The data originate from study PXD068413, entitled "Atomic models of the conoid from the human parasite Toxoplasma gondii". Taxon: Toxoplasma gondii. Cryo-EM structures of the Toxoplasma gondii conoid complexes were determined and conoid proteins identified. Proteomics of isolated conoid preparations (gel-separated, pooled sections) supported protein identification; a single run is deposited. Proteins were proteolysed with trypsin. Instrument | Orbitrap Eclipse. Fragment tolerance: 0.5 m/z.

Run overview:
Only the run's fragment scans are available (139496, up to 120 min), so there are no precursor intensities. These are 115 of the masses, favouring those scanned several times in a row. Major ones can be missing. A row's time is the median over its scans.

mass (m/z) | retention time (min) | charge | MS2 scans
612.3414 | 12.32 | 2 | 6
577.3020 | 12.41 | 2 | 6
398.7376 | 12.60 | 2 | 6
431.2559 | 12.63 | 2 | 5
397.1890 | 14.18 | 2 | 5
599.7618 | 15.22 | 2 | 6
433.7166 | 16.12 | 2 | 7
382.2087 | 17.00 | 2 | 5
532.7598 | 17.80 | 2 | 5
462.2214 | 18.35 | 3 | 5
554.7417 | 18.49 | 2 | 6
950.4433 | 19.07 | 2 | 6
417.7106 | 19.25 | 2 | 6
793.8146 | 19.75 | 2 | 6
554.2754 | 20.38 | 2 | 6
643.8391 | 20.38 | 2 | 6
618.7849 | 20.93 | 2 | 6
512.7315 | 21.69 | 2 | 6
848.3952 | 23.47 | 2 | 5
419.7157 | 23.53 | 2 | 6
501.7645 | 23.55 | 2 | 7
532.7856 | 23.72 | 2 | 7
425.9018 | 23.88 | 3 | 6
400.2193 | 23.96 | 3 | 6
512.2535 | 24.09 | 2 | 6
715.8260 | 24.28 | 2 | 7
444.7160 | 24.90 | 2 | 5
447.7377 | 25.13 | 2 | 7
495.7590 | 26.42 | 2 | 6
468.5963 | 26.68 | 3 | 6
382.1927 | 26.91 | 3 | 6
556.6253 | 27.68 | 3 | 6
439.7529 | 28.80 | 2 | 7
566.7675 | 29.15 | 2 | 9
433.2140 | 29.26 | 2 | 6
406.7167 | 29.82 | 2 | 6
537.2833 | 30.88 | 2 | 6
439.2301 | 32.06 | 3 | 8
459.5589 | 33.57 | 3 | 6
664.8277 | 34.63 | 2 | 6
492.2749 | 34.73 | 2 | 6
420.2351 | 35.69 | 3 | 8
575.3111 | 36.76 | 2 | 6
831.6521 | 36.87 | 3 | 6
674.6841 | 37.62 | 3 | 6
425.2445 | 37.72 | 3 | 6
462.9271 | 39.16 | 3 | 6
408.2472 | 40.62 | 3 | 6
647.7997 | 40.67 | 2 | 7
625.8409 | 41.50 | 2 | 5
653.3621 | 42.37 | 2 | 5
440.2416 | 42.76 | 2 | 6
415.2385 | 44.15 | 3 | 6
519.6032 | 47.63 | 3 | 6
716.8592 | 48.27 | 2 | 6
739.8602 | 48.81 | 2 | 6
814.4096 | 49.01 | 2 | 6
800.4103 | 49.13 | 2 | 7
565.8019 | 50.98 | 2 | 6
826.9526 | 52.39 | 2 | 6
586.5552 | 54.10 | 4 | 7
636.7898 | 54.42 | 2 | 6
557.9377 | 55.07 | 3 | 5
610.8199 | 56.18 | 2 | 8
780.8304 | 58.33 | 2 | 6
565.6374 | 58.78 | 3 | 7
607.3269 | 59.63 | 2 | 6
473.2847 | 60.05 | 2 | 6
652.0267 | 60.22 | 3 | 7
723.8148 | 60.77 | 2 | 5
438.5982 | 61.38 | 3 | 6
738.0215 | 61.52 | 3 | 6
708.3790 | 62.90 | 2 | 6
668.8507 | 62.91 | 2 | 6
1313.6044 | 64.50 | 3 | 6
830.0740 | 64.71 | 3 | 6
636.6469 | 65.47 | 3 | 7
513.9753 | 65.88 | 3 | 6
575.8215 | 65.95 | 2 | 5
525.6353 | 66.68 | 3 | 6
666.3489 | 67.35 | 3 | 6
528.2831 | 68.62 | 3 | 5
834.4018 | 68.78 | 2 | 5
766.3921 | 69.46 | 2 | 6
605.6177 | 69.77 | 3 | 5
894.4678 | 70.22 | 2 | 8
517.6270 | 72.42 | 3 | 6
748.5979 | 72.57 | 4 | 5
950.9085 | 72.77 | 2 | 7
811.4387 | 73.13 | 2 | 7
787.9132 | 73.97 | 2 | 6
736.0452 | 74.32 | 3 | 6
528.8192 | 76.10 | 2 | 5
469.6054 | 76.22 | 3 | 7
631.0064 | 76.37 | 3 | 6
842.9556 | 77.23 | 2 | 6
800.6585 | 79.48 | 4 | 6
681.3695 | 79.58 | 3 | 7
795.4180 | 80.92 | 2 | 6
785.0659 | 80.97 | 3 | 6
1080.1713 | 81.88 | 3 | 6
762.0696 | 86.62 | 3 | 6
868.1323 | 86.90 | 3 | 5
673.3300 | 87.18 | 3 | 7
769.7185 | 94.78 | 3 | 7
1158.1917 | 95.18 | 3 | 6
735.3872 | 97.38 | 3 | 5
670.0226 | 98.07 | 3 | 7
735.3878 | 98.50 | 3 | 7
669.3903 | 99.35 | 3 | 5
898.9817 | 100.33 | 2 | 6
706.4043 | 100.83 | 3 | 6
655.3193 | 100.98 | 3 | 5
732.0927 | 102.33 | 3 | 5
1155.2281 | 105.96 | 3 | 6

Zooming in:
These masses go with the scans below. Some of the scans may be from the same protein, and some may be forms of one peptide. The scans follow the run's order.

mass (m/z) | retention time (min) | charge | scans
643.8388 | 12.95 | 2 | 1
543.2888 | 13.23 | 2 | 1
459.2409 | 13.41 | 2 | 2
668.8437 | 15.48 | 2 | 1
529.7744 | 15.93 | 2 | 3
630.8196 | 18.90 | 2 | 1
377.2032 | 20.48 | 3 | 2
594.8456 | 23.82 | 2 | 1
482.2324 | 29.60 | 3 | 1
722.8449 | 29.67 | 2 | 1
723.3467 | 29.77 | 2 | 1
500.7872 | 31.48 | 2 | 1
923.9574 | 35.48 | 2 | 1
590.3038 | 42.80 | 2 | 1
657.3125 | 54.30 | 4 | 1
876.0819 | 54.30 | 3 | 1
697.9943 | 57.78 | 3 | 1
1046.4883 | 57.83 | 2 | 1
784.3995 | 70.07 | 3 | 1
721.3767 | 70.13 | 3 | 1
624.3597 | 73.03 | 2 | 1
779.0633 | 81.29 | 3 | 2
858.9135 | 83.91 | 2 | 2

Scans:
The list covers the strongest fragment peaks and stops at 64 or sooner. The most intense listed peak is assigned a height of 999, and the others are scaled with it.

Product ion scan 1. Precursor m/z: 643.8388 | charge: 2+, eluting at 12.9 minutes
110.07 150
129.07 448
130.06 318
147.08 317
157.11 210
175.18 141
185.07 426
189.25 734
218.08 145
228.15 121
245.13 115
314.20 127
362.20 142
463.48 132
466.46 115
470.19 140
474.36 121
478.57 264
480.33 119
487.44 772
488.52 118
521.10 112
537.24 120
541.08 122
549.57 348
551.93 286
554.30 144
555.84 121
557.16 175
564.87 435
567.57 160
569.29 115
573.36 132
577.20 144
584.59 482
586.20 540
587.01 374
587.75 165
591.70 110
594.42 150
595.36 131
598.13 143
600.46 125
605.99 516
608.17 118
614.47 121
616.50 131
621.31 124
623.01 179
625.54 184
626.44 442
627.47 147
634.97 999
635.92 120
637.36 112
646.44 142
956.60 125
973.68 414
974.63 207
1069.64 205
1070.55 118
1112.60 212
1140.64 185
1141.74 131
Peak assignments:
m/z 147.08: y1+ +K
m/z 218.08: y2+ +A
m/z 362.20: y4+ +SG
m/z 973.68: y10+
m/z 487.44: y10++
m/z 551.93: y11++ +E
m/z 185.07: b2+ +LA
m/z 314.20: b3+ +E
m/z 1069.64: b11+
m/z 1140.64: b12+ +A
m/z 129.07: y1-H2O+
m/z 956.60: y10-NH3+
m/z 621.31: b6-NH3+
m/z 157.11: a2+
m/z 463.48: y5+ or b9++
m/z 634.97: prec-H2O++
m/z 974.63: y10+ iso1
m/z 1070.55: b11+ iso1
m/z 1141.74: b12+ iso1
Proposed peptides:
- LAEPARGETSGAK (prob. 99%)

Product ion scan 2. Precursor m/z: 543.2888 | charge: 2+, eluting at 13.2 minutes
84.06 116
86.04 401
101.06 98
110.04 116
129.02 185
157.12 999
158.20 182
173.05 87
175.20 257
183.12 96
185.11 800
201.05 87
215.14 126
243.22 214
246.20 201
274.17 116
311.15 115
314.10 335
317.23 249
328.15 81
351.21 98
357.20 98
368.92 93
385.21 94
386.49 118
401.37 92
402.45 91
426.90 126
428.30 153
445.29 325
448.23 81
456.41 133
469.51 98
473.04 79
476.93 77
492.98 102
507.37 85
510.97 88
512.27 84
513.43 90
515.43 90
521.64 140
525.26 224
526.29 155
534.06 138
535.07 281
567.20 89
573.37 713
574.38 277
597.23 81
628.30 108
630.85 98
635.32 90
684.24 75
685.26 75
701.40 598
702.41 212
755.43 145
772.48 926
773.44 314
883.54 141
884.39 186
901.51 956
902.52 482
Peak assignments:
m/z 175.20: y1+ +R
m/z 246.20: y2+ +A
m/z 317.23: y3+ +A
m/z 445.29: y4+ +Q
m/z 573.37: y5+ +Q
m/z 701.40: y6+ +Q
m/z 351.21: y6++
m/z 772.48: y7+ +A
m/z 901.51: y8+ +E
m/z 185.11: b2+ +AL
m/z 314.10: b3+ +E
m/z 385.21: b4+ +A
m/z 513.43: b5+ +Q
m/z 428.30: y4-NH3+
m/z 684.24: y6-NH3+
m/z 755.43: y7-NH3+
m/z 357.20: a4+
m/z 157.12: a2+ or y1-H2O+
m/z 883.54: a9+ or y8-H2O+
m/z 86.04: imm(L/I)
m/z 574.38: y5+ iso1
m/z 702.41: y6+ iso1
m/z 773.44: y7+ iso1
m/z 902.52: y8+ iso1
Proposed peptides:
- ALEAQQQAAR (prob. 99%)

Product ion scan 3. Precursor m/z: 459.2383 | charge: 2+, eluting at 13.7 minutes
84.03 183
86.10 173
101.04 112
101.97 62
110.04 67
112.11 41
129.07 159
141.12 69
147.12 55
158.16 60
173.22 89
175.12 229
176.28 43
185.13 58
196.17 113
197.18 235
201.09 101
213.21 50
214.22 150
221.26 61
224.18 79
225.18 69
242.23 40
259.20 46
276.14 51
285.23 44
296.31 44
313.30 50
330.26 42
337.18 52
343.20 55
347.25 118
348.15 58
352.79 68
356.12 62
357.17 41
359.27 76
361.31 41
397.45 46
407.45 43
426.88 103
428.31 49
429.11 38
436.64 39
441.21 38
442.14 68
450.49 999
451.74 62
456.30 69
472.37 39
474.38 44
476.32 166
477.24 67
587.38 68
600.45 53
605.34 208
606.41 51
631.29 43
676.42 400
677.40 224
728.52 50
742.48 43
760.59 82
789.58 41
Peak assignments:
m/z 175.12: y1+ +R
m/z 276.14: y2+ +T
m/z 347.25: y3+ +A
m/z 476.32: y4+ +E
m/z 605.34: y5+ +E
m/z 676.42: y6+ +A
m/z 242.23: b2+ +QL
m/z 313.30: b3+ +A
m/z 158.16: y1-NH3+
m/z 259.20: y2-NH3+
m/z 330.26: y3-NH3+
m/z 587.38: y5-H2O+
m/z 224.18: b2-H2O+
m/z 101.04: a1+
m/z 214.22: a2+
m/z 285.23: a3+
m/z 450.49: prec-H2O++
m/z 86.10: imm(L/I)
m/z 477.24: y4+ iso1
m/z 606.41: y5+ iso1
m/z 677.40: y6+ iso1
Proposed peptides:
- QLAEEATR (prob. 99%)

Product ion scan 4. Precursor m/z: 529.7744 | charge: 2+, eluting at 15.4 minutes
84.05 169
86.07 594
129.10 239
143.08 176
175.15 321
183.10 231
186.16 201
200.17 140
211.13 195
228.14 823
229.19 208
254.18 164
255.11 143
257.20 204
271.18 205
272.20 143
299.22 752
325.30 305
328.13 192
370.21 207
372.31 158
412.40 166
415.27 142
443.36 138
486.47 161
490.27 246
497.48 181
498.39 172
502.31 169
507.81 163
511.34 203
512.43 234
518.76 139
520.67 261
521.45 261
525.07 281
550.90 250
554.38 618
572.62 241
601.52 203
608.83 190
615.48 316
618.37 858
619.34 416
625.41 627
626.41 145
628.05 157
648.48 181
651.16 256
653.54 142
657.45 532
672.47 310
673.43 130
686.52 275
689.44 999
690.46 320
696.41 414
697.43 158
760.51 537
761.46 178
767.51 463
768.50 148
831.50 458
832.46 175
Peak assignments:
m/z 175.15: y1+ +R
m/z 272.20: y2+ +P
m/z 490.27: y4+ +AM[Oxidation]
m/z 618.37: y6+ +GA
m/z 689.44: y7+ +A
m/z 760.51: y8+ +A
m/z 831.50: y9+ +A
m/z 228.14: b2+ +LN
m/z 299.22: b3+ +A
m/z 370.21: b4+ +A
m/z 254.18: y2-H2O+
m/z 211.13: b2-NH3+
m/z 200.17: a2+
m/z 271.18: a3+
m/z 619.34: y6+ iso1
m/z 690.46: y7+ iso1
m/z 761.46: y8+ iso1
m/z 832.46: y9+ iso1
Proposed peptides:
- LNAAAGAAM[Oxidation]PR (prob. 99%)

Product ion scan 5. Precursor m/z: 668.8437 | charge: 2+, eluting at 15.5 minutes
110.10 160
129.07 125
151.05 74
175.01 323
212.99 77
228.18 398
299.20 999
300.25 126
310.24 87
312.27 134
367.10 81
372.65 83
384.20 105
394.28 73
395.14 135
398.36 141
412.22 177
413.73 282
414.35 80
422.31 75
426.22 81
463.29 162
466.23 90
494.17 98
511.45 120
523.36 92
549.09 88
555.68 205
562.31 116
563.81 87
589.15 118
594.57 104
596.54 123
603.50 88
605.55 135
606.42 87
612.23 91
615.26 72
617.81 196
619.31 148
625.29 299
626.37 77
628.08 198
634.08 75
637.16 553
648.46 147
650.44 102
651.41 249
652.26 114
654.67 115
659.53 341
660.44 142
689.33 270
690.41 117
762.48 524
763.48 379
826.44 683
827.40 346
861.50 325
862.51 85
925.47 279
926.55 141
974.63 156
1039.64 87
Peak assignments:
m/z 175.01: y1+ +R
m/z 312.27: y2+ +H
m/z 689.33: y5+ +TEM[Oxidation]
m/z 826.44: y6+ +H
m/z 413.73: y6++
m/z 925.47: y7+ +V
m/z 463.29: y7++
m/z 228.18: b2+ +LN
m/z 299.20: b3+ +A
m/z 412.22: b4+ +L
m/z 648.46: b6+ +VH
m/z 394.28: b4-H2O+
m/z 861.50: b8-NH3+
m/z 384.20: a4+
m/z 659.53: prec-H2O++
m/z 110.10: imm(H)
m/z 690.41: y5+ iso1
m/z 827.40: y6+ iso1
m/z 862.51: b8-NH3+ iso1
m/z 926.55: y7+ iso1
Proposed peptides:
- LNALVHTEM[Oxidation]HR (prob. 99%)

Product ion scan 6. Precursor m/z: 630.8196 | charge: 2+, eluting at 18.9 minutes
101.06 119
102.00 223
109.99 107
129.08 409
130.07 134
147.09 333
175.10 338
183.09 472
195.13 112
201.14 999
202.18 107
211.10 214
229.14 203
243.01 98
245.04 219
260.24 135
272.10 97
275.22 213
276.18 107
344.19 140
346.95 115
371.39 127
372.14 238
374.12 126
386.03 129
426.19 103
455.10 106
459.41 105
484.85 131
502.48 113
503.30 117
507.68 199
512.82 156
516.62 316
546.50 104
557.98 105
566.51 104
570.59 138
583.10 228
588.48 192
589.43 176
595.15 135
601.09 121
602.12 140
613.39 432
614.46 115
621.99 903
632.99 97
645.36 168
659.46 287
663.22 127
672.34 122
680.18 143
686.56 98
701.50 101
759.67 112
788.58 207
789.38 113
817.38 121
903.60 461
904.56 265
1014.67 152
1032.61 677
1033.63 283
Peak assignments:
m/z 147.09: y1+ +K
m/z 275.22: y2+ +K
m/z 459.41: y4+ +AL
m/z 588.48: y5+ +E
m/z 659.46: y6+ +A
m/z 788.58: y7+ +E
m/z 903.60: y8+ +D
m/z 1032.61: y9+ +E
m/z 516.62: y9++
m/z 566.51: y10++ +V
m/z 229.14: b2+ +EV
m/z 129.08: y1-H2O+
m/z 211.10: b2-H2O+
m/z 201.14: a2+
m/z 645.36: a6+
m/z 621.99: prec-H2O++
m/z 789.38: y7+ iso1
m/z 904.56: y8+ iso1
m/z 1033.63: y9+ iso1
Proposed peptides:
- EVEDEAEALKK (prob. 99%)

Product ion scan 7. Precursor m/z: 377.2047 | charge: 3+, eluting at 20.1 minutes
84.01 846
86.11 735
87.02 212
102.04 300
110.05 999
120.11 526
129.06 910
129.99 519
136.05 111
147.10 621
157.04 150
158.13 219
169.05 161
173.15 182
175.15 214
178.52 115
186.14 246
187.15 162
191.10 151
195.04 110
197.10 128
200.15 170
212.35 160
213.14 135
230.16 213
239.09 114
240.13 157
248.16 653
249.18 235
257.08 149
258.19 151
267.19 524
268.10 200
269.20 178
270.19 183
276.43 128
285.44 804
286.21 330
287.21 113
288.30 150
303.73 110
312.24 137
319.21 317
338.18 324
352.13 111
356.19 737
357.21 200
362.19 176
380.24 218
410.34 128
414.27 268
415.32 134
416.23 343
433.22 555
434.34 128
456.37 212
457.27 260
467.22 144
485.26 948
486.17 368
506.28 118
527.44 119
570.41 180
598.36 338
Peak assignments:
m/z 147.10: y1+ +K
m/z 248.16: y2+ +T
m/z 319.21: y3+ +A
m/z 433.22: y4+ +N
m/z 456.37: y8++
m/z 356.19: b3+ +AFH
m/z 485.26: b4+ +E
m/z 598.36: b5+ +L
m/z 230.16: y2-H2O+
m/z 338.18: b3-H2O+
m/z 467.22: b4-H2O+
m/z 191.10: a2+
m/z 457.27: a4+
m/z 86.11: imm(L/I)
m/z 110.05: imm(H)
m/z 120.11: imm(F)
m/z 357.21: b3+ iso1
m/z 434.34: y4+ iso1
m/z 486.17: b4+ iso1
Proposed peptides:
- AFHELVNATK (prob. 99%)

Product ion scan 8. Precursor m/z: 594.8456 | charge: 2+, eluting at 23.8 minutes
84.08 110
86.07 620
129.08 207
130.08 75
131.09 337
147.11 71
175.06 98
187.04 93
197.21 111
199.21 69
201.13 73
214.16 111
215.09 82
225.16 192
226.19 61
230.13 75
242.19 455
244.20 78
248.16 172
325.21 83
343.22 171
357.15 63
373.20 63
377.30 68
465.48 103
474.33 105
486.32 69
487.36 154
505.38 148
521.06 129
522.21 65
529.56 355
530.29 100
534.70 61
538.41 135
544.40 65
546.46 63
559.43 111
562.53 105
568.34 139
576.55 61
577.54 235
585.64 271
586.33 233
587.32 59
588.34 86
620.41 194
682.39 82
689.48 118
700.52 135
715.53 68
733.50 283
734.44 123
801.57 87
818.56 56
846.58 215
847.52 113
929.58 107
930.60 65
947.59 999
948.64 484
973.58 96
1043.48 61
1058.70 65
Peak assignments:
m/z 147.11: y1+ +K
m/z 248.16: y2+ +T
m/z 377.30: y3+ +E
m/z 505.38: y4+ +K
m/z 620.41: y5+ +D
m/z 733.50: y6+ +L
m/z 846.58: y7+ +L
m/z 947.59: y8+ +T
m/z 474.33: y8++
m/z 538.41: y9++ +Q
m/z 242.19: b2+ +LQ
m/z 343.22: b3+ +T
m/z 129.08: y1-H2O+
m/z 230.13: y2-H2O+
m/z 487.36: y4-H2O+
m/z 715.53: y6-H2O+
m/z 929.58: y8-H2O+
m/z 465.48: y8-H2O++
m/z 1058.70: y9-NH3+
m/z 529.56: y9-H2O++
m/z 225.16: b2-NH3+
m/z 325.21: b3-H2O+
m/z 214.16: a2+
m/z 734.44: y6+ iso1
m/z 847.52: y7+ iso1
m/z 948.64: y8+ iso1
Proposed peptides:
- LQTLLDKETK (prob. 99%)

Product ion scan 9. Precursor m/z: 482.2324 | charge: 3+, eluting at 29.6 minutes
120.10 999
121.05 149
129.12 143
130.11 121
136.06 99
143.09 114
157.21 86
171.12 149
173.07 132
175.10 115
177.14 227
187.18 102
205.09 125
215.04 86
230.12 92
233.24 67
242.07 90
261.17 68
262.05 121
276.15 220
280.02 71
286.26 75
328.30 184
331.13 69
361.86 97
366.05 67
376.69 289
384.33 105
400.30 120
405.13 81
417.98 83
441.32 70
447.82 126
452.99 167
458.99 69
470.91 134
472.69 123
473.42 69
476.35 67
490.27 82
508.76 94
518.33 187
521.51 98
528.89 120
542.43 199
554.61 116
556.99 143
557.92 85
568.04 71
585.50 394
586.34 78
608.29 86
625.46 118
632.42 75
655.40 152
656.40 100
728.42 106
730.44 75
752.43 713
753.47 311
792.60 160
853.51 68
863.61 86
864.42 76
Peak assignments:
m/z 175.10: y1+ +R
m/z 405.13: y3+ +ET
m/z 518.33: y4+ +L
m/z 655.40: y5+ +H
m/z 328.30: y5++
m/z 752.43: y6+ +P
m/z 376.69: y6++
m/z 853.51: y7+ +T
m/z 470.91: y8++ +S
m/z 556.99: y10++ +GD
m/z 129.12: b2+ +AG
m/z 276.15: y2+ or b3+
m/z 585.50: y11++ or b12++
m/z 476.35: prec-H2O+++
m/z 120.10: imm(F)
m/z 753.47: y6+ iso1
Proposed peptides:
- AGFGGDSTPHLETR (prob. 99%)

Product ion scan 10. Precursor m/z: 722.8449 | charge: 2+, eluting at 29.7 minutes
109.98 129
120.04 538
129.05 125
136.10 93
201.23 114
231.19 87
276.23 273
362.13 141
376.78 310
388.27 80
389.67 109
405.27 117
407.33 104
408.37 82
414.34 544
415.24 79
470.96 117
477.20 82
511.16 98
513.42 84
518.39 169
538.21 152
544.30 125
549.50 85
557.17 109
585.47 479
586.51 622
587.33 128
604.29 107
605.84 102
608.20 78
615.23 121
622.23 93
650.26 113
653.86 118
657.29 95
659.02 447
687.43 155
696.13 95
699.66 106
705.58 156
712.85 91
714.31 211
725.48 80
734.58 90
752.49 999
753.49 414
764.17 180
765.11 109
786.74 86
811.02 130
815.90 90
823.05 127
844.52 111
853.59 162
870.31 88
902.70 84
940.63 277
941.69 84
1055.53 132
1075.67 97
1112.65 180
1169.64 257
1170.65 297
The same neutral mass as scan 9, in a different charge state and at about the same time. Shared peaks include that scan's b2+, y3+, y4+, y6+, y7+ and y8++.
Peak assignments:
m/z 405.27: y3+ +ETR
m/z 518.39: y4+ +L
m/z 752.49: y6+ +PH
m/z 853.59: y7+ +T
m/z 940.63: y8+ +S
m/z 470.96: y8++
m/z 1055.53: y9+ +D
m/z 1112.65: y10+ +G
m/z 659.02: y12++ +FG
m/z 687.43: y13++ +G
m/z 129.05: b2+ +AG
m/z 388.27: y3-NH3+
m/z 477.20: a6+
m/z 276.23: b3+ or y2+
m/z 585.47: y11++ or b12++
m/z 1169.64: y11+ or b12+
m/z 120.04: imm(F)
m/z 753.49: y6+ iso1
m/z 941.69: y8+ iso1
Proposed peptides:
- AGFGGDSTPHLETR (prob. 99%)

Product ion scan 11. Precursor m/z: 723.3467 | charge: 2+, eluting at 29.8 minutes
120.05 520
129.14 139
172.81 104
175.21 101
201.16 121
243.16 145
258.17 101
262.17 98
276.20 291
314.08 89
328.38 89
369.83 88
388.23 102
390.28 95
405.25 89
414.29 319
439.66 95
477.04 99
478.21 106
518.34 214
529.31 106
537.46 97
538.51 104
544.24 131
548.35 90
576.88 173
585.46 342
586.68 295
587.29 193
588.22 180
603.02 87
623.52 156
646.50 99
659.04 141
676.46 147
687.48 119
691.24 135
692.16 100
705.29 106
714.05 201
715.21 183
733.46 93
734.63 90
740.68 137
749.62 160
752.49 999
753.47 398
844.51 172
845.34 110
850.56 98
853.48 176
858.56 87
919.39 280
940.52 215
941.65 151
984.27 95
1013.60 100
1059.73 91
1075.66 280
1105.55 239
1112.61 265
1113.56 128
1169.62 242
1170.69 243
Peak assignments:
m/z 175.21: y1+ +R
m/z 405.25: y3+ +ET
m/z 518.34: y4+ +L
m/z 752.49: y6+ +PH
m/z 853.48: y7+ +T
m/z 940.52: y8+ +S
m/z 1112.61: y10+ +GD
m/z 659.04: y12++ +FG
m/z 687.48: y13++ +G
m/z 129.14: b2+ +AG
m/z 390.28: b5+ +FGG
m/z 388.23: y3-NH3+
m/z 258.17: b3-H2O+ or y2-H2O+
m/z 276.20: b3+ or y2+
m/z 585.46: y11++ or b12++
m/z 1169.62: y11+ or b12+
m/z 714.05: prec-H2O++
m/z 120.05: imm(F)
m/z 753.47: y6+ iso1
m/z 941.65: y8+ iso1
m/z 1113.56: y10+ iso1
Proposed peptides:
- AGFGGDSTPHLETR isolated at M+1 (prob. 99%)

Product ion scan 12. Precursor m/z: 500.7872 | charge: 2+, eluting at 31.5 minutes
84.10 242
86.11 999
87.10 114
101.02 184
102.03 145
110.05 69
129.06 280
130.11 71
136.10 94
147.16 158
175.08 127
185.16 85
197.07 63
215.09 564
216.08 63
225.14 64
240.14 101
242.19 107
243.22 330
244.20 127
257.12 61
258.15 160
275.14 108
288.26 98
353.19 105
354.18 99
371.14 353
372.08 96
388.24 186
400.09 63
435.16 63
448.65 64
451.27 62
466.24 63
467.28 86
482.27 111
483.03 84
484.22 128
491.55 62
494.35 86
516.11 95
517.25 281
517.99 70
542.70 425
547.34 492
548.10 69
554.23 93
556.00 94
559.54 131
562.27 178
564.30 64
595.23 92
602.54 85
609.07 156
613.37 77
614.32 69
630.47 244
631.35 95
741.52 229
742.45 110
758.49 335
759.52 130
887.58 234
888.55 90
Peak assignments:
m/z 147.16: y1+ +K
m/z 275.14: y2+ +Q
m/z 388.24: y3+ +L
m/z 517.25: y4+ +E
m/z 630.47: y5+ +I
m/z 758.49: y6+ +Q
m/z 887.58: y7+ +E
m/z 243.22: b2+ +LE
m/z 371.14: b3+ +Q
m/z 484.22: b4+ +I
m/z 129.06: y1-H2O+
m/z 257.12: y2-H2O+
m/z 258.15: y2-NH3+
m/z 741.52: y6-NH3+
m/z 225.14: b2-H2O+
m/z 353.19: b3-H2O+
m/z 466.24: b4-H2O+
m/z 467.28: b4-NH3+
m/z 595.23: b5-H2O+
m/z 215.09: a2+
m/z 372.08: b3+ iso1
m/z 631.35: y5+ iso1
m/z 742.45: y6-NH3+ iso1
m/z 759.52: y6+ iso1
m/z 888.55: y7+ iso1
Proposed peptides:
- LEQIELQK (prob. 99%)

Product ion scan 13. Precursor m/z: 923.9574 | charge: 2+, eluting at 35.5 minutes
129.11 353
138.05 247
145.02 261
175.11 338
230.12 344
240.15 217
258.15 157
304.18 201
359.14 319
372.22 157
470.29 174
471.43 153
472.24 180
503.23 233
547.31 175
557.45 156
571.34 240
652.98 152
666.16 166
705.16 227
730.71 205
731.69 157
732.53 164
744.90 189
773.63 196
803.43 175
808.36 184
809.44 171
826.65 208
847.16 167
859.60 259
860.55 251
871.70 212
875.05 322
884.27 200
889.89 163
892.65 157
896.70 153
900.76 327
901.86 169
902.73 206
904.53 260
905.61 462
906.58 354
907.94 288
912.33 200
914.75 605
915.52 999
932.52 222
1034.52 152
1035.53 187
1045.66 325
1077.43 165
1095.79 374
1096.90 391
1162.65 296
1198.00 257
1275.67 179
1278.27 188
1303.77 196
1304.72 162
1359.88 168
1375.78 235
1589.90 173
Peak assignments:
m/z 175.11: y1+ +R
m/z 304.18: y2+ +E
m/z 547.31: y4+ +NE
m/z 803.43: y6+ +KQ
m/z 932.52: y7+ +E
m/z 1045.66: y8+ +L
m/z 230.12: b2+ +TQ
m/z 359.14: b3+ +E
m/z 472.24: b4+ +L
m/z 914.75: prec-H2O++
Proposed peptides:
- TQELAEELEKQNEER isolated at M+1 (prob. 90%)

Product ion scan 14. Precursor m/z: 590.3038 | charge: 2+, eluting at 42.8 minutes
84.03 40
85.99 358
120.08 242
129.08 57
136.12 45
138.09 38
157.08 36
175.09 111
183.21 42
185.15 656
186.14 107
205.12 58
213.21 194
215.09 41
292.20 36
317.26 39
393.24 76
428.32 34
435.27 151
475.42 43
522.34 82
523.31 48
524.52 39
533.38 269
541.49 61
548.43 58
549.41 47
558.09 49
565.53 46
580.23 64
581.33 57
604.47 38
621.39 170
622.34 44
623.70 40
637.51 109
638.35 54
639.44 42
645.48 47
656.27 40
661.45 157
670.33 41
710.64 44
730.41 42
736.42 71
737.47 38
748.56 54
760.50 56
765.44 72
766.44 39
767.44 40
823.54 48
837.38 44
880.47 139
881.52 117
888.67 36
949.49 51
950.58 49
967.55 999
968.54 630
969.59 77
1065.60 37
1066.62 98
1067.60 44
Peak assignments:
m/z 175.09: y1+ +R
m/z 393.24: y3+ +AF
m/z 522.34: y4+ +E
m/z 621.39: y5+ +V
m/z 736.42: y6+ +D
m/z 823.54: y7+ +S
m/z 880.47: y8+ +G
m/z 967.55: y9+ +S
m/z 1066.62: y10+ +V
m/z 213.21: b2+ +LV
m/z 157.08: y1-H2O+
m/z 949.49: y9-H2O+
m/z 185.15: a2+
m/z 120.08: imm(F)
m/z 622.34: y5+ iso1
m/z 737.47: y6+ iso1
m/z 968.54: y9+ iso1
m/z 1067.60: y10+ iso1
Proposed peptides:
- LVSGSDVEAFR (prob. 99%)

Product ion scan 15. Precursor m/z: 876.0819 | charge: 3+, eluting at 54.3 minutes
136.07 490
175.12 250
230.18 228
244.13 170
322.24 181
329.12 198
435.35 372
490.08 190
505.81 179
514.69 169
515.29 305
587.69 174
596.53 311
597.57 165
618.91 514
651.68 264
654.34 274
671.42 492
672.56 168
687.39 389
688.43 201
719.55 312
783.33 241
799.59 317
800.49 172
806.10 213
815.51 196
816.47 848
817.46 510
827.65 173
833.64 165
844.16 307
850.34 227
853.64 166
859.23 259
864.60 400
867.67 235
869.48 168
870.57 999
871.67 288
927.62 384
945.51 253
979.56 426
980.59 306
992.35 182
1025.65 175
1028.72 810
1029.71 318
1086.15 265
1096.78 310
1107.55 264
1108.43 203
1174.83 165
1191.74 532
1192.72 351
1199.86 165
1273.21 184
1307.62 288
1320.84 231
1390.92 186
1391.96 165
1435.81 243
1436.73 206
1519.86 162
Peak assignments:
m/z 175.12: y1+ +R
m/z 322.24: y2+ +F
m/z 435.35: y3+ +I
m/z 671.42: y5+ +HV
m/z 799.59: y6+ +Q
m/z 927.62: y7+ +Q
m/z 1028.72: y8+ +T
m/z 1191.74: y9+ +Y
m/z 596.53: y9++
m/z 1390.92: y11+ +AQ
m/z 1519.86: y12+ +E
m/z 329.12: b3+ +RGD
m/z 515.29: b5+ +SV
m/z 687.39: b7+ +GD
m/z 816.47: b8+ +E
m/z 979.56: b9+ +Y
m/z 1107.55: b10+ +Q
m/z 618.91: b11++ +E
m/z 1307.62: b12+ +A
m/z 654.34: b12++
m/z 1435.81: b13+ +Q
m/z 850.34: b15++ +YT
m/z 1096.78: b19++
m/z 815.51: y13-H2O++
m/z 136.07: imm(Y)
m/z 672.56: y5+ iso1
m/z 688.43: b7+ iso1
m/z 800.49: y6+ iso1
m/z 817.46: b8+ iso1
m/z 980.59: b9+ iso1
m/z 1029.71: y8+ iso1
m/z 1108.43: b10+ iso1
m/z 1192.72: y9+ iso1
m/z 1391.96: y11+ iso1
m/z 1436.73: b13+ iso1
Proposed peptides:
- RGDSVGDEYQEAQYTQQHVIFR (prob. 99%)

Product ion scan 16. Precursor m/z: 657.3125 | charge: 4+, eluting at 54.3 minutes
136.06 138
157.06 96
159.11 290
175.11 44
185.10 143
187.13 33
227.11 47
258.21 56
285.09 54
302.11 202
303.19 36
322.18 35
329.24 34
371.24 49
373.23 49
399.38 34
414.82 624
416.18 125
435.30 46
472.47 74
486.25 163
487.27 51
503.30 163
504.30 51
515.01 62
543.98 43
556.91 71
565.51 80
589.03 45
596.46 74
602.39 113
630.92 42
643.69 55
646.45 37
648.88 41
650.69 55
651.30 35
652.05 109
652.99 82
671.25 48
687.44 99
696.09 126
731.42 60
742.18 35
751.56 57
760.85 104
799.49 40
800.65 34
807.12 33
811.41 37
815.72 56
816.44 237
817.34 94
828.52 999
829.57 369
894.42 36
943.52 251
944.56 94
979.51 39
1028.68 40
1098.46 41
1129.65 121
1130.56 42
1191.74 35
Same neutral mass as scan 15, in a different charge state and at about the same time. Shared peaks include that scan's b8+, b9+, y1+, y2+, y3+, y8+, y9+ and y9++.
Peak assignments:
m/z 175.11: y1+ +R
m/z 322.18: y2+ +F
m/z 435.30: y3+ +I
m/z 1028.68: y8+
m/z 1191.74: y9+ +Y
m/z 596.46: y9++
m/z 696.09: y11++ +AQ
m/z 329.24: b3+ +RGD
m/z 416.18: b4+ +S
m/z 258.21: b5++ +V
m/z 687.44: b7+ +GD
m/z 816.44: b8+ +E
m/z 979.51: b9+ +Y
m/z 157.06: y1-H2O+
m/z 760.85: y12++ or y19-H2O+++
m/z 136.06: imm(Y)
m/z 817.34: b8+ iso1
Proposed peptides:
- RGDSVGDEYQEAQYTQQHVIFR (prob. 99%)

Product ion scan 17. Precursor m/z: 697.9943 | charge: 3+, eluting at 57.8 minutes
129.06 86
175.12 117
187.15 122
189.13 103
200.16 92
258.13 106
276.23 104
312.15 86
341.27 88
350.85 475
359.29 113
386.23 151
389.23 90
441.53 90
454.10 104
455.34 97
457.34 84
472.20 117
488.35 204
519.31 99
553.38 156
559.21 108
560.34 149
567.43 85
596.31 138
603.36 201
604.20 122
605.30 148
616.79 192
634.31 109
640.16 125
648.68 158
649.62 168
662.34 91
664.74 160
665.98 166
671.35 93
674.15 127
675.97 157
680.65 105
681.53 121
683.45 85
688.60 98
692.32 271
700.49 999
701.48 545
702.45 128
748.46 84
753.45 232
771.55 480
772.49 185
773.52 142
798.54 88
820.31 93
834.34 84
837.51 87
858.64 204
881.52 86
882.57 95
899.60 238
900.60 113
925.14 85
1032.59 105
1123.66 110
Peak assignments:
m/z 175.12: y1+ +R
m/z 276.23: y2+ +T
m/z 389.23: y3+ +L
m/z 488.35: y4+ +V
m/z 603.36: y5+ +D
m/z 700.49: y6+ +P
m/z 350.85: y6++
m/z 771.55: y7+ +A
m/z 386.23: y7++
m/z 899.60: y8+ +Q
m/z 858.64: y16++
m/z 189.13: b2+ +TS
m/z 605.30: b6+
m/z 692.32: b7+ +S
m/z 753.45: y7-H2O+
m/z 881.52: y8-H2O+
m/z 258.13: b3-H2O+ or y2-H2O+
m/z 701.48: y6+ iso1
m/z 772.49: y7+ iso1
m/z 900.60: y8+ iso1
Proposed peptides:
- TSSTLDSAEDDAQAPDVLTR (prob. 99%)

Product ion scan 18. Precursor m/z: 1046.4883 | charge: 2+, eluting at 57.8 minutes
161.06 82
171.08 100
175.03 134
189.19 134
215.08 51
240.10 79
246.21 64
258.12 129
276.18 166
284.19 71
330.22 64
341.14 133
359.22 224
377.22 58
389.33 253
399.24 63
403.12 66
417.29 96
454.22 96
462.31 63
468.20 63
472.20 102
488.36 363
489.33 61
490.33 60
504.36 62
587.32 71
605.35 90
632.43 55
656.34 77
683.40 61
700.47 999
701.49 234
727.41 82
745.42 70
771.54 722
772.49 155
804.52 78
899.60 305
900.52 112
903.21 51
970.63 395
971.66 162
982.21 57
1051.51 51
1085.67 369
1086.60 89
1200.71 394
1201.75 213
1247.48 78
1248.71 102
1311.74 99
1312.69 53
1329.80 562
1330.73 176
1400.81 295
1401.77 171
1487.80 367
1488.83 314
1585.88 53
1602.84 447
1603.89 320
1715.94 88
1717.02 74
Same neutral mass as scan 17, in a different charge state and at about the same time. Shared peaks include scan 17's b2+, b6+, y1+, y3+, y4+, y6+, y7+ and y8+.
Peak assignments:
m/z 175.03: y1+ +R
m/z 389.33: y3+ +LT
m/z 488.36: y4+ +V
m/z 700.47: y6+ +PD
m/z 771.54: y7+ +A
m/z 899.60: y8+ +Q
m/z 970.63: y9+ +A
m/z 1085.67: y10+ +D
m/z 1200.71: y11+ +D
m/z 1329.80: y12+ +E
m/z 1400.81: y13+ +A
m/z 1487.80: y14+ +S
m/z 1602.84: y15+ +D
m/z 1715.94: y16+ +L
m/z 189.19: b2+ +TS
m/z 377.22: b4+ +ST
m/z 490.33: b5+ +L
m/z 605.35: b6+ +D
m/z 683.40: y6-NH3+
m/z 1311.74: y12-H2O+
m/z 656.34: y12-H2O++
m/z 1585.88: y15-NH3+
m/z 171.08: b2-H2O+
m/z 258.12: b3-H2O+
m/z 359.22: b4-H2O+
m/z 472.20: b5-H2O+
m/z 587.32: b6-H2O+
m/z 745.42: b8-H2O+
m/z 161.06: a2+
m/z 462.31: a5+
m/z 276.18: b3+ or y2+
m/z 489.33: y4+ iso1
m/z 701.49: y6+ iso1
m/z 772.49: y7+ iso1
m/z 900.52: y8+ iso1
m/z 971.66: y9+ iso1
m/z 1086.60: y10+ iso1
m/z 1201.75: y11+ iso1
m/z 1330.73: y12+ iso1
m/z 1401.77: y13+ iso1
m/z 1488.83: y14+ iso1
m/z 1603.89: y15+ iso1
m/z 1717.02: y16+ iso1
Proposed peptides:
- TSSTLDSAEDDAQAPDVLTR (prob. 99%)

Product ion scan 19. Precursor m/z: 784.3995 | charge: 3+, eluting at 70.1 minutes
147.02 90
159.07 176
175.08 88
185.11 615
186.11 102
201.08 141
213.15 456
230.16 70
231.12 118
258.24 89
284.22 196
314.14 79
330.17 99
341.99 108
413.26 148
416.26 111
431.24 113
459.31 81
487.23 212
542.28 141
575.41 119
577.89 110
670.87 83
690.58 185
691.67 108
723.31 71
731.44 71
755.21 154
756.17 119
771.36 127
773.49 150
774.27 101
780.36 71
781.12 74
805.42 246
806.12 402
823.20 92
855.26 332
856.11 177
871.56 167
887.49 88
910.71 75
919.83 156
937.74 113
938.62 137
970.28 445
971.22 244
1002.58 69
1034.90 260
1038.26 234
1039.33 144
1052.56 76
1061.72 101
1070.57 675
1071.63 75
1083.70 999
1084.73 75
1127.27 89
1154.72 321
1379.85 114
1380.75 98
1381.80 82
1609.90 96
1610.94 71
Peak assignments:
m/z 147.02: y1+ +K
m/z 575.41: y5+
m/z 731.44: y6+ +R
m/z 1379.85: y12+
m/z 690.58: y12++
m/z 755.21: y13++ +E
m/z 1609.90: y14+ +T
m/z 805.42: y14++
m/z 855.26: y15++ +V
m/z 919.83: y16++ +E
m/z 970.28: y17++ +T
m/z 1034.90: y18++ +E
m/z 213.15: b2+ +VL
m/z 284.22: b3+ +A
m/z 413.26: b4+ +E
m/z 937.74: b17++
m/z 201.08: y2-NH3+
m/z 314.14: y3-NH3+
m/z 910.71: y16-H2O++
m/z 185.11: a2+
m/z 1380.75: y12+ iso1
m/z 1610.94: y14+ iso1
Proposed peptides:
- VLAETEVTEGDESM[Oxidation]LRPFLAK (prob. 99%)

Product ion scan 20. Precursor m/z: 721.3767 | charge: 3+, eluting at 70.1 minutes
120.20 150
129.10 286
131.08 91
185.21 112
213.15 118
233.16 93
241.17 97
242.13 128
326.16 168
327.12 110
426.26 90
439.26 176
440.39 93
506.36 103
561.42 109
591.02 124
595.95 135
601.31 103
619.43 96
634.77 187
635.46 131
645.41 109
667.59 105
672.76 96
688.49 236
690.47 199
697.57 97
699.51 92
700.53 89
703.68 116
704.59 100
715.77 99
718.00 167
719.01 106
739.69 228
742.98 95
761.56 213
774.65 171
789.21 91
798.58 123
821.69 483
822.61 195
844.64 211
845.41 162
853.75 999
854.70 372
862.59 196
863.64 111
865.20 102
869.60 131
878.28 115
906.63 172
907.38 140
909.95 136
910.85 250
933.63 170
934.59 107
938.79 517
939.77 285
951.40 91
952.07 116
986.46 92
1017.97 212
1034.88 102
Peak assignments:
m/z 506.36: y4+
m/z 619.43: y5+ +I
m/z 690.47: y6+ +A
m/z 761.56: y7+ +A
m/z 862.59: y8+ +T
m/z 933.63: y9+ +A
m/z 595.95: y11++ +EK
m/z 718.00: y13++ +ED
m/z 774.65: y14++ +L
m/z 853.75: y16++ +GT
m/z 938.79: y18++ +GI
m/z 1017.97: y20++ +GT
m/z 129.10: b2+ +GA
m/z 844.64: y16-H2O++ or y8-H2O+
m/z 715.77: prec-H2O+++
m/z 863.64: y8+ iso1
m/z 934.59: y9+ iso1
Proposed peptides:
- GAGTGIGTLEDEKATAAIM[Oxidation]ALR (prob. 99%)

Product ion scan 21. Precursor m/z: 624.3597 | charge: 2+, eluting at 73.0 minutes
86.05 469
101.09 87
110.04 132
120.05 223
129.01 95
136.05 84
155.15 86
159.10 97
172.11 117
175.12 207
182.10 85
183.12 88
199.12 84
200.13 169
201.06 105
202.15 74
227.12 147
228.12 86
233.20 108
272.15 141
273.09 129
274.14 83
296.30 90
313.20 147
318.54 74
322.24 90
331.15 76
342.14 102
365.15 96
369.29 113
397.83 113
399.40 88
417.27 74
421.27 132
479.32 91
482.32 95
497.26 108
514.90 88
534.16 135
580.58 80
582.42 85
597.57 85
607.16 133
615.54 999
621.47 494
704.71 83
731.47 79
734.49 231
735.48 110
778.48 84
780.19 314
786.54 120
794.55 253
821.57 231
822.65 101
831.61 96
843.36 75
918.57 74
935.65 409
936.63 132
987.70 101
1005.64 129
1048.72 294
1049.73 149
Peak assignments:
m/z 175.12: y1+ +R
m/z 322.24: y2+ +F
m/z 421.27: y3+ +V
m/z 621.47: y5+ +SI
m/z 734.49: y6+ +I
m/z 821.57: y7+ +S
m/z 935.65: y8+ +N
m/z 1048.72: y9+ +L
m/z 200.13: b2+ +QA
m/z 313.20: b3+ +L
m/z 918.57: y8-NH3+
m/z 182.10: b2-H2O+
m/z 183.12: b2-NH3+
m/z 497.26: b5-NH3+
m/z 101.09: a1+
m/z 172.11: a2+
m/z 615.54: prec-H2O++
m/z 86.05: imm(L/I)
m/z 120.05: imm(F)
m/z 735.48: y6+ iso1
m/z 822.65: y7+ iso1
m/z 936.63: y8+ iso1
m/z 1049.73: y9+ iso1
Proposed peptides:
- QALNSISIVFR (prob. 99%)

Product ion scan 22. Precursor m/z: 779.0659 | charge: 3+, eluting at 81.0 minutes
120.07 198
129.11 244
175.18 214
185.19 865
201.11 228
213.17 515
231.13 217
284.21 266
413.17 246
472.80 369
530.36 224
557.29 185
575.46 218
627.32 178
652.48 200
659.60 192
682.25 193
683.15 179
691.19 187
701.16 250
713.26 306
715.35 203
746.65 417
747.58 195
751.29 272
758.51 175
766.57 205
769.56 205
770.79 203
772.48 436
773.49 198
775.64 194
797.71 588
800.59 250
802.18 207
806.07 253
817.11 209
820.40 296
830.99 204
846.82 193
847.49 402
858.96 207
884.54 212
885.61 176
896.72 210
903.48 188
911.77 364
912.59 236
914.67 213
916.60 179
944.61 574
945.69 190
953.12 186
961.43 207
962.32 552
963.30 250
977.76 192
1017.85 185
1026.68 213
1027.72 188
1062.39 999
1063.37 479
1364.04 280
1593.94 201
Relative to scan 19, the neutral mass is about 16.00 Da lighter. Recurring here: scan 19's b2+, b3+, b4+ and y5+. Shifted by that mass, divided by the ion's charge: that scan's y12++ to 682.25, y14+ to 1593.94, y14++ to 797.71, y15++ to 846.82, y16++ to 911.77.
Peak assignments:
m/z 575.46: y5+
m/z 682.25: y12++
m/z 1593.94: y14+ +TE
m/z 797.71: y14++
m/z 846.82: y15++ +V
m/z 911.77: y16++ +E
m/z 962.32: y17++ +T
m/z 1026.68: y18++ +E
m/z 213.17: b2+ +VL
m/z 284.21: b3+ +A
m/z 413.17: b4+ +E
m/z 129.11: y1-H2O+
m/z 201.11: y2-NH3+
m/z 557.29: y5-H2O+
m/z 713.26: y6-H2O+
m/z 953.12: y17-H2O++
m/z 185.19: a2+
m/z 746.65: b14++ or y13++
m/z 1062.39: y19++ or y9+
m/z 120.07: imm(F)
Proposed peptides:
- VLAETEVTEGDESMLRPFLAK (prob. 99%)

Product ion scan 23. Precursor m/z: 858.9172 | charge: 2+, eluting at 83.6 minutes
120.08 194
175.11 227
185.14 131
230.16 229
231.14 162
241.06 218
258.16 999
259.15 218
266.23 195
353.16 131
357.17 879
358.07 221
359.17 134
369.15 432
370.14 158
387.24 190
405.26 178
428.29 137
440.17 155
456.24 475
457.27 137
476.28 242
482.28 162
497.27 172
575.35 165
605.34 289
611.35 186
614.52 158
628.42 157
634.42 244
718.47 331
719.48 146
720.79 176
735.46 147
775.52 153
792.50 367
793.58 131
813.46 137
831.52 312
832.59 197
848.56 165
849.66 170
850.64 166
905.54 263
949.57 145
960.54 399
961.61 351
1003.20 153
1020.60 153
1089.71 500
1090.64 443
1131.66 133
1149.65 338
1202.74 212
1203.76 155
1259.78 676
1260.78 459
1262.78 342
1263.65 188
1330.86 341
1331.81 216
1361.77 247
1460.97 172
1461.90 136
Peak assignments:
m/z 175.11: y1+ +R
m/z 405.26: y3+ +TE
m/z 476.28: y4+ +A
m/z 605.34: y5+ +E
m/z 718.47: y6+ +L
m/z 831.52: y7+ +L
m/z 960.54: y8+ +E
m/z 1089.71: y9+ +E
m/z 1202.74: y10+ +L
m/z 1259.78: y11+ +G
m/z 1330.86: y12+ +A
m/z 259.15: b2+ +EE
m/z 387.24: b3+ +Q
m/z 628.42: b6+ +AGL
m/z 813.46: y7-H2O+
m/z 241.06: b2-H2O+
m/z 369.15: b3-H2O+
m/z 440.17: b4-H2O+
m/z 497.27: b5-H2O+
m/z 611.35: b6-NH3+
m/z 719.48: y6+ iso1
m/z 832.59: y7+ iso1
m/z 1203.76: y10+ iso1
m/z 1260.78: y11+ iso1
m/z 1331.81: y12+ iso1
Proposed peptides:
- EEQAGLEELLEATER (prob. 99%)

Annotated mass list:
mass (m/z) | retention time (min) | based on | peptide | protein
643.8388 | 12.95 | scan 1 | LAEPARGETSGAK | Uncharacterized protein (A0A125YUP8)
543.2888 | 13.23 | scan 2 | ALEAQQQAAR | Uncharacterized protein (A0A125YUP8)
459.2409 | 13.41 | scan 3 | QLAEEATR | Uncharacterized protein (A0A125YUP8)
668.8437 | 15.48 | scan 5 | LNALVHTEM[Oxidation]HR | Uncharacterized protein (A0A125YUP8)
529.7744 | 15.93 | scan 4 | LNAAAGAAM[Oxidation]PR | Uncharacterized protein (A0A125YUP8)
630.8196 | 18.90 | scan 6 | EVEDEAEALKK | Uncharacterized protein (A0A125YUP8)
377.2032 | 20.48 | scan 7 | AFHELVNATK | Uncharacterized protein (A0A125YUP8)
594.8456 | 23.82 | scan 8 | LQTLLDKETK | Uncharacterized protein (A0A125YUP8)
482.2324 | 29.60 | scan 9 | AGFGGDSTPHLETR | Uncharacterized protein (A0A125YUP8)
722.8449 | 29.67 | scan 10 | AGFGGDSTPHLETR | Uncharacterized protein (A0A125YUP8)
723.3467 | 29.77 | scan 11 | AGFGGDSTPHLETR isolated at M+1 | Uncharacterized protein (A0A125YUP8)
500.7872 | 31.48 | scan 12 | LEQIELQK | Uncharacterized protein (A0A125YUP8)
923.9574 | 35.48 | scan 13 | TQELAEELEKQNEER isolated at M+1 | Uncharacterized protein (A0A125YUP8)
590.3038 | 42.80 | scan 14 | LVSGSDVEAFR | Uncharacterized protein (A0A125YUP8)
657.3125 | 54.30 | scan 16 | RGDSVGDEYQEAQYTQQHVIFR | Uncharacterized protein (A0A125YUP8)
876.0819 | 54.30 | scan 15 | RGDSVGDEYQEAQYTQQHVIFR | Uncharacterized protein (A0A125YUP8)
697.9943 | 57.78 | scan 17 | TSSTLDSAEDDAQAPDVLTR | Uncharacterized protein (A0A125YUP8)
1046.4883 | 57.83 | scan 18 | TSSTLDSAEDDAQAPDVLTR | Uncharacterized protein (A0A125YUP8)
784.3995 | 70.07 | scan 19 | VLAETEVTEGDESM[Oxidation]LRPFLAK | Uncharacterized protein (A0A125YUP8)
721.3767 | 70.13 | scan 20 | GAGTGIGTLEDEKATAAIM[Oxidation]ALR | Uncharacterized protein (A0A125YUP8)
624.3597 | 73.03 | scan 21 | QALNSISIVFR | Uncharacterized protein (A0A125YUP8)
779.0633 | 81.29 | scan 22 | VLAETEVTEGDESMLRPFLAK | Uncharacterized protein (A0A125YUP8)
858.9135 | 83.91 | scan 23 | EEQAGLEELLEATER | Uncharacterized protein (A0A125YUP8)

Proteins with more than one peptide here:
- Scans 1, 2, 3, 4, 5, 6, 7, 8, 9, 10, 11, 12, 13, 14, 15, 16, 17, 18, 19, 20, 21, 22 and 23: 18 peptides of Uncharacterized protein (TGME49_257370, A0A125YUP8). These scans cover residues 177-187, 190-197, 254-268, 314-328, 367-384, 438-450, 472-514, 520-529, 555-564, 578-588, 602-612, 667-699, 757-787 and 797-810 of its 1116 residues.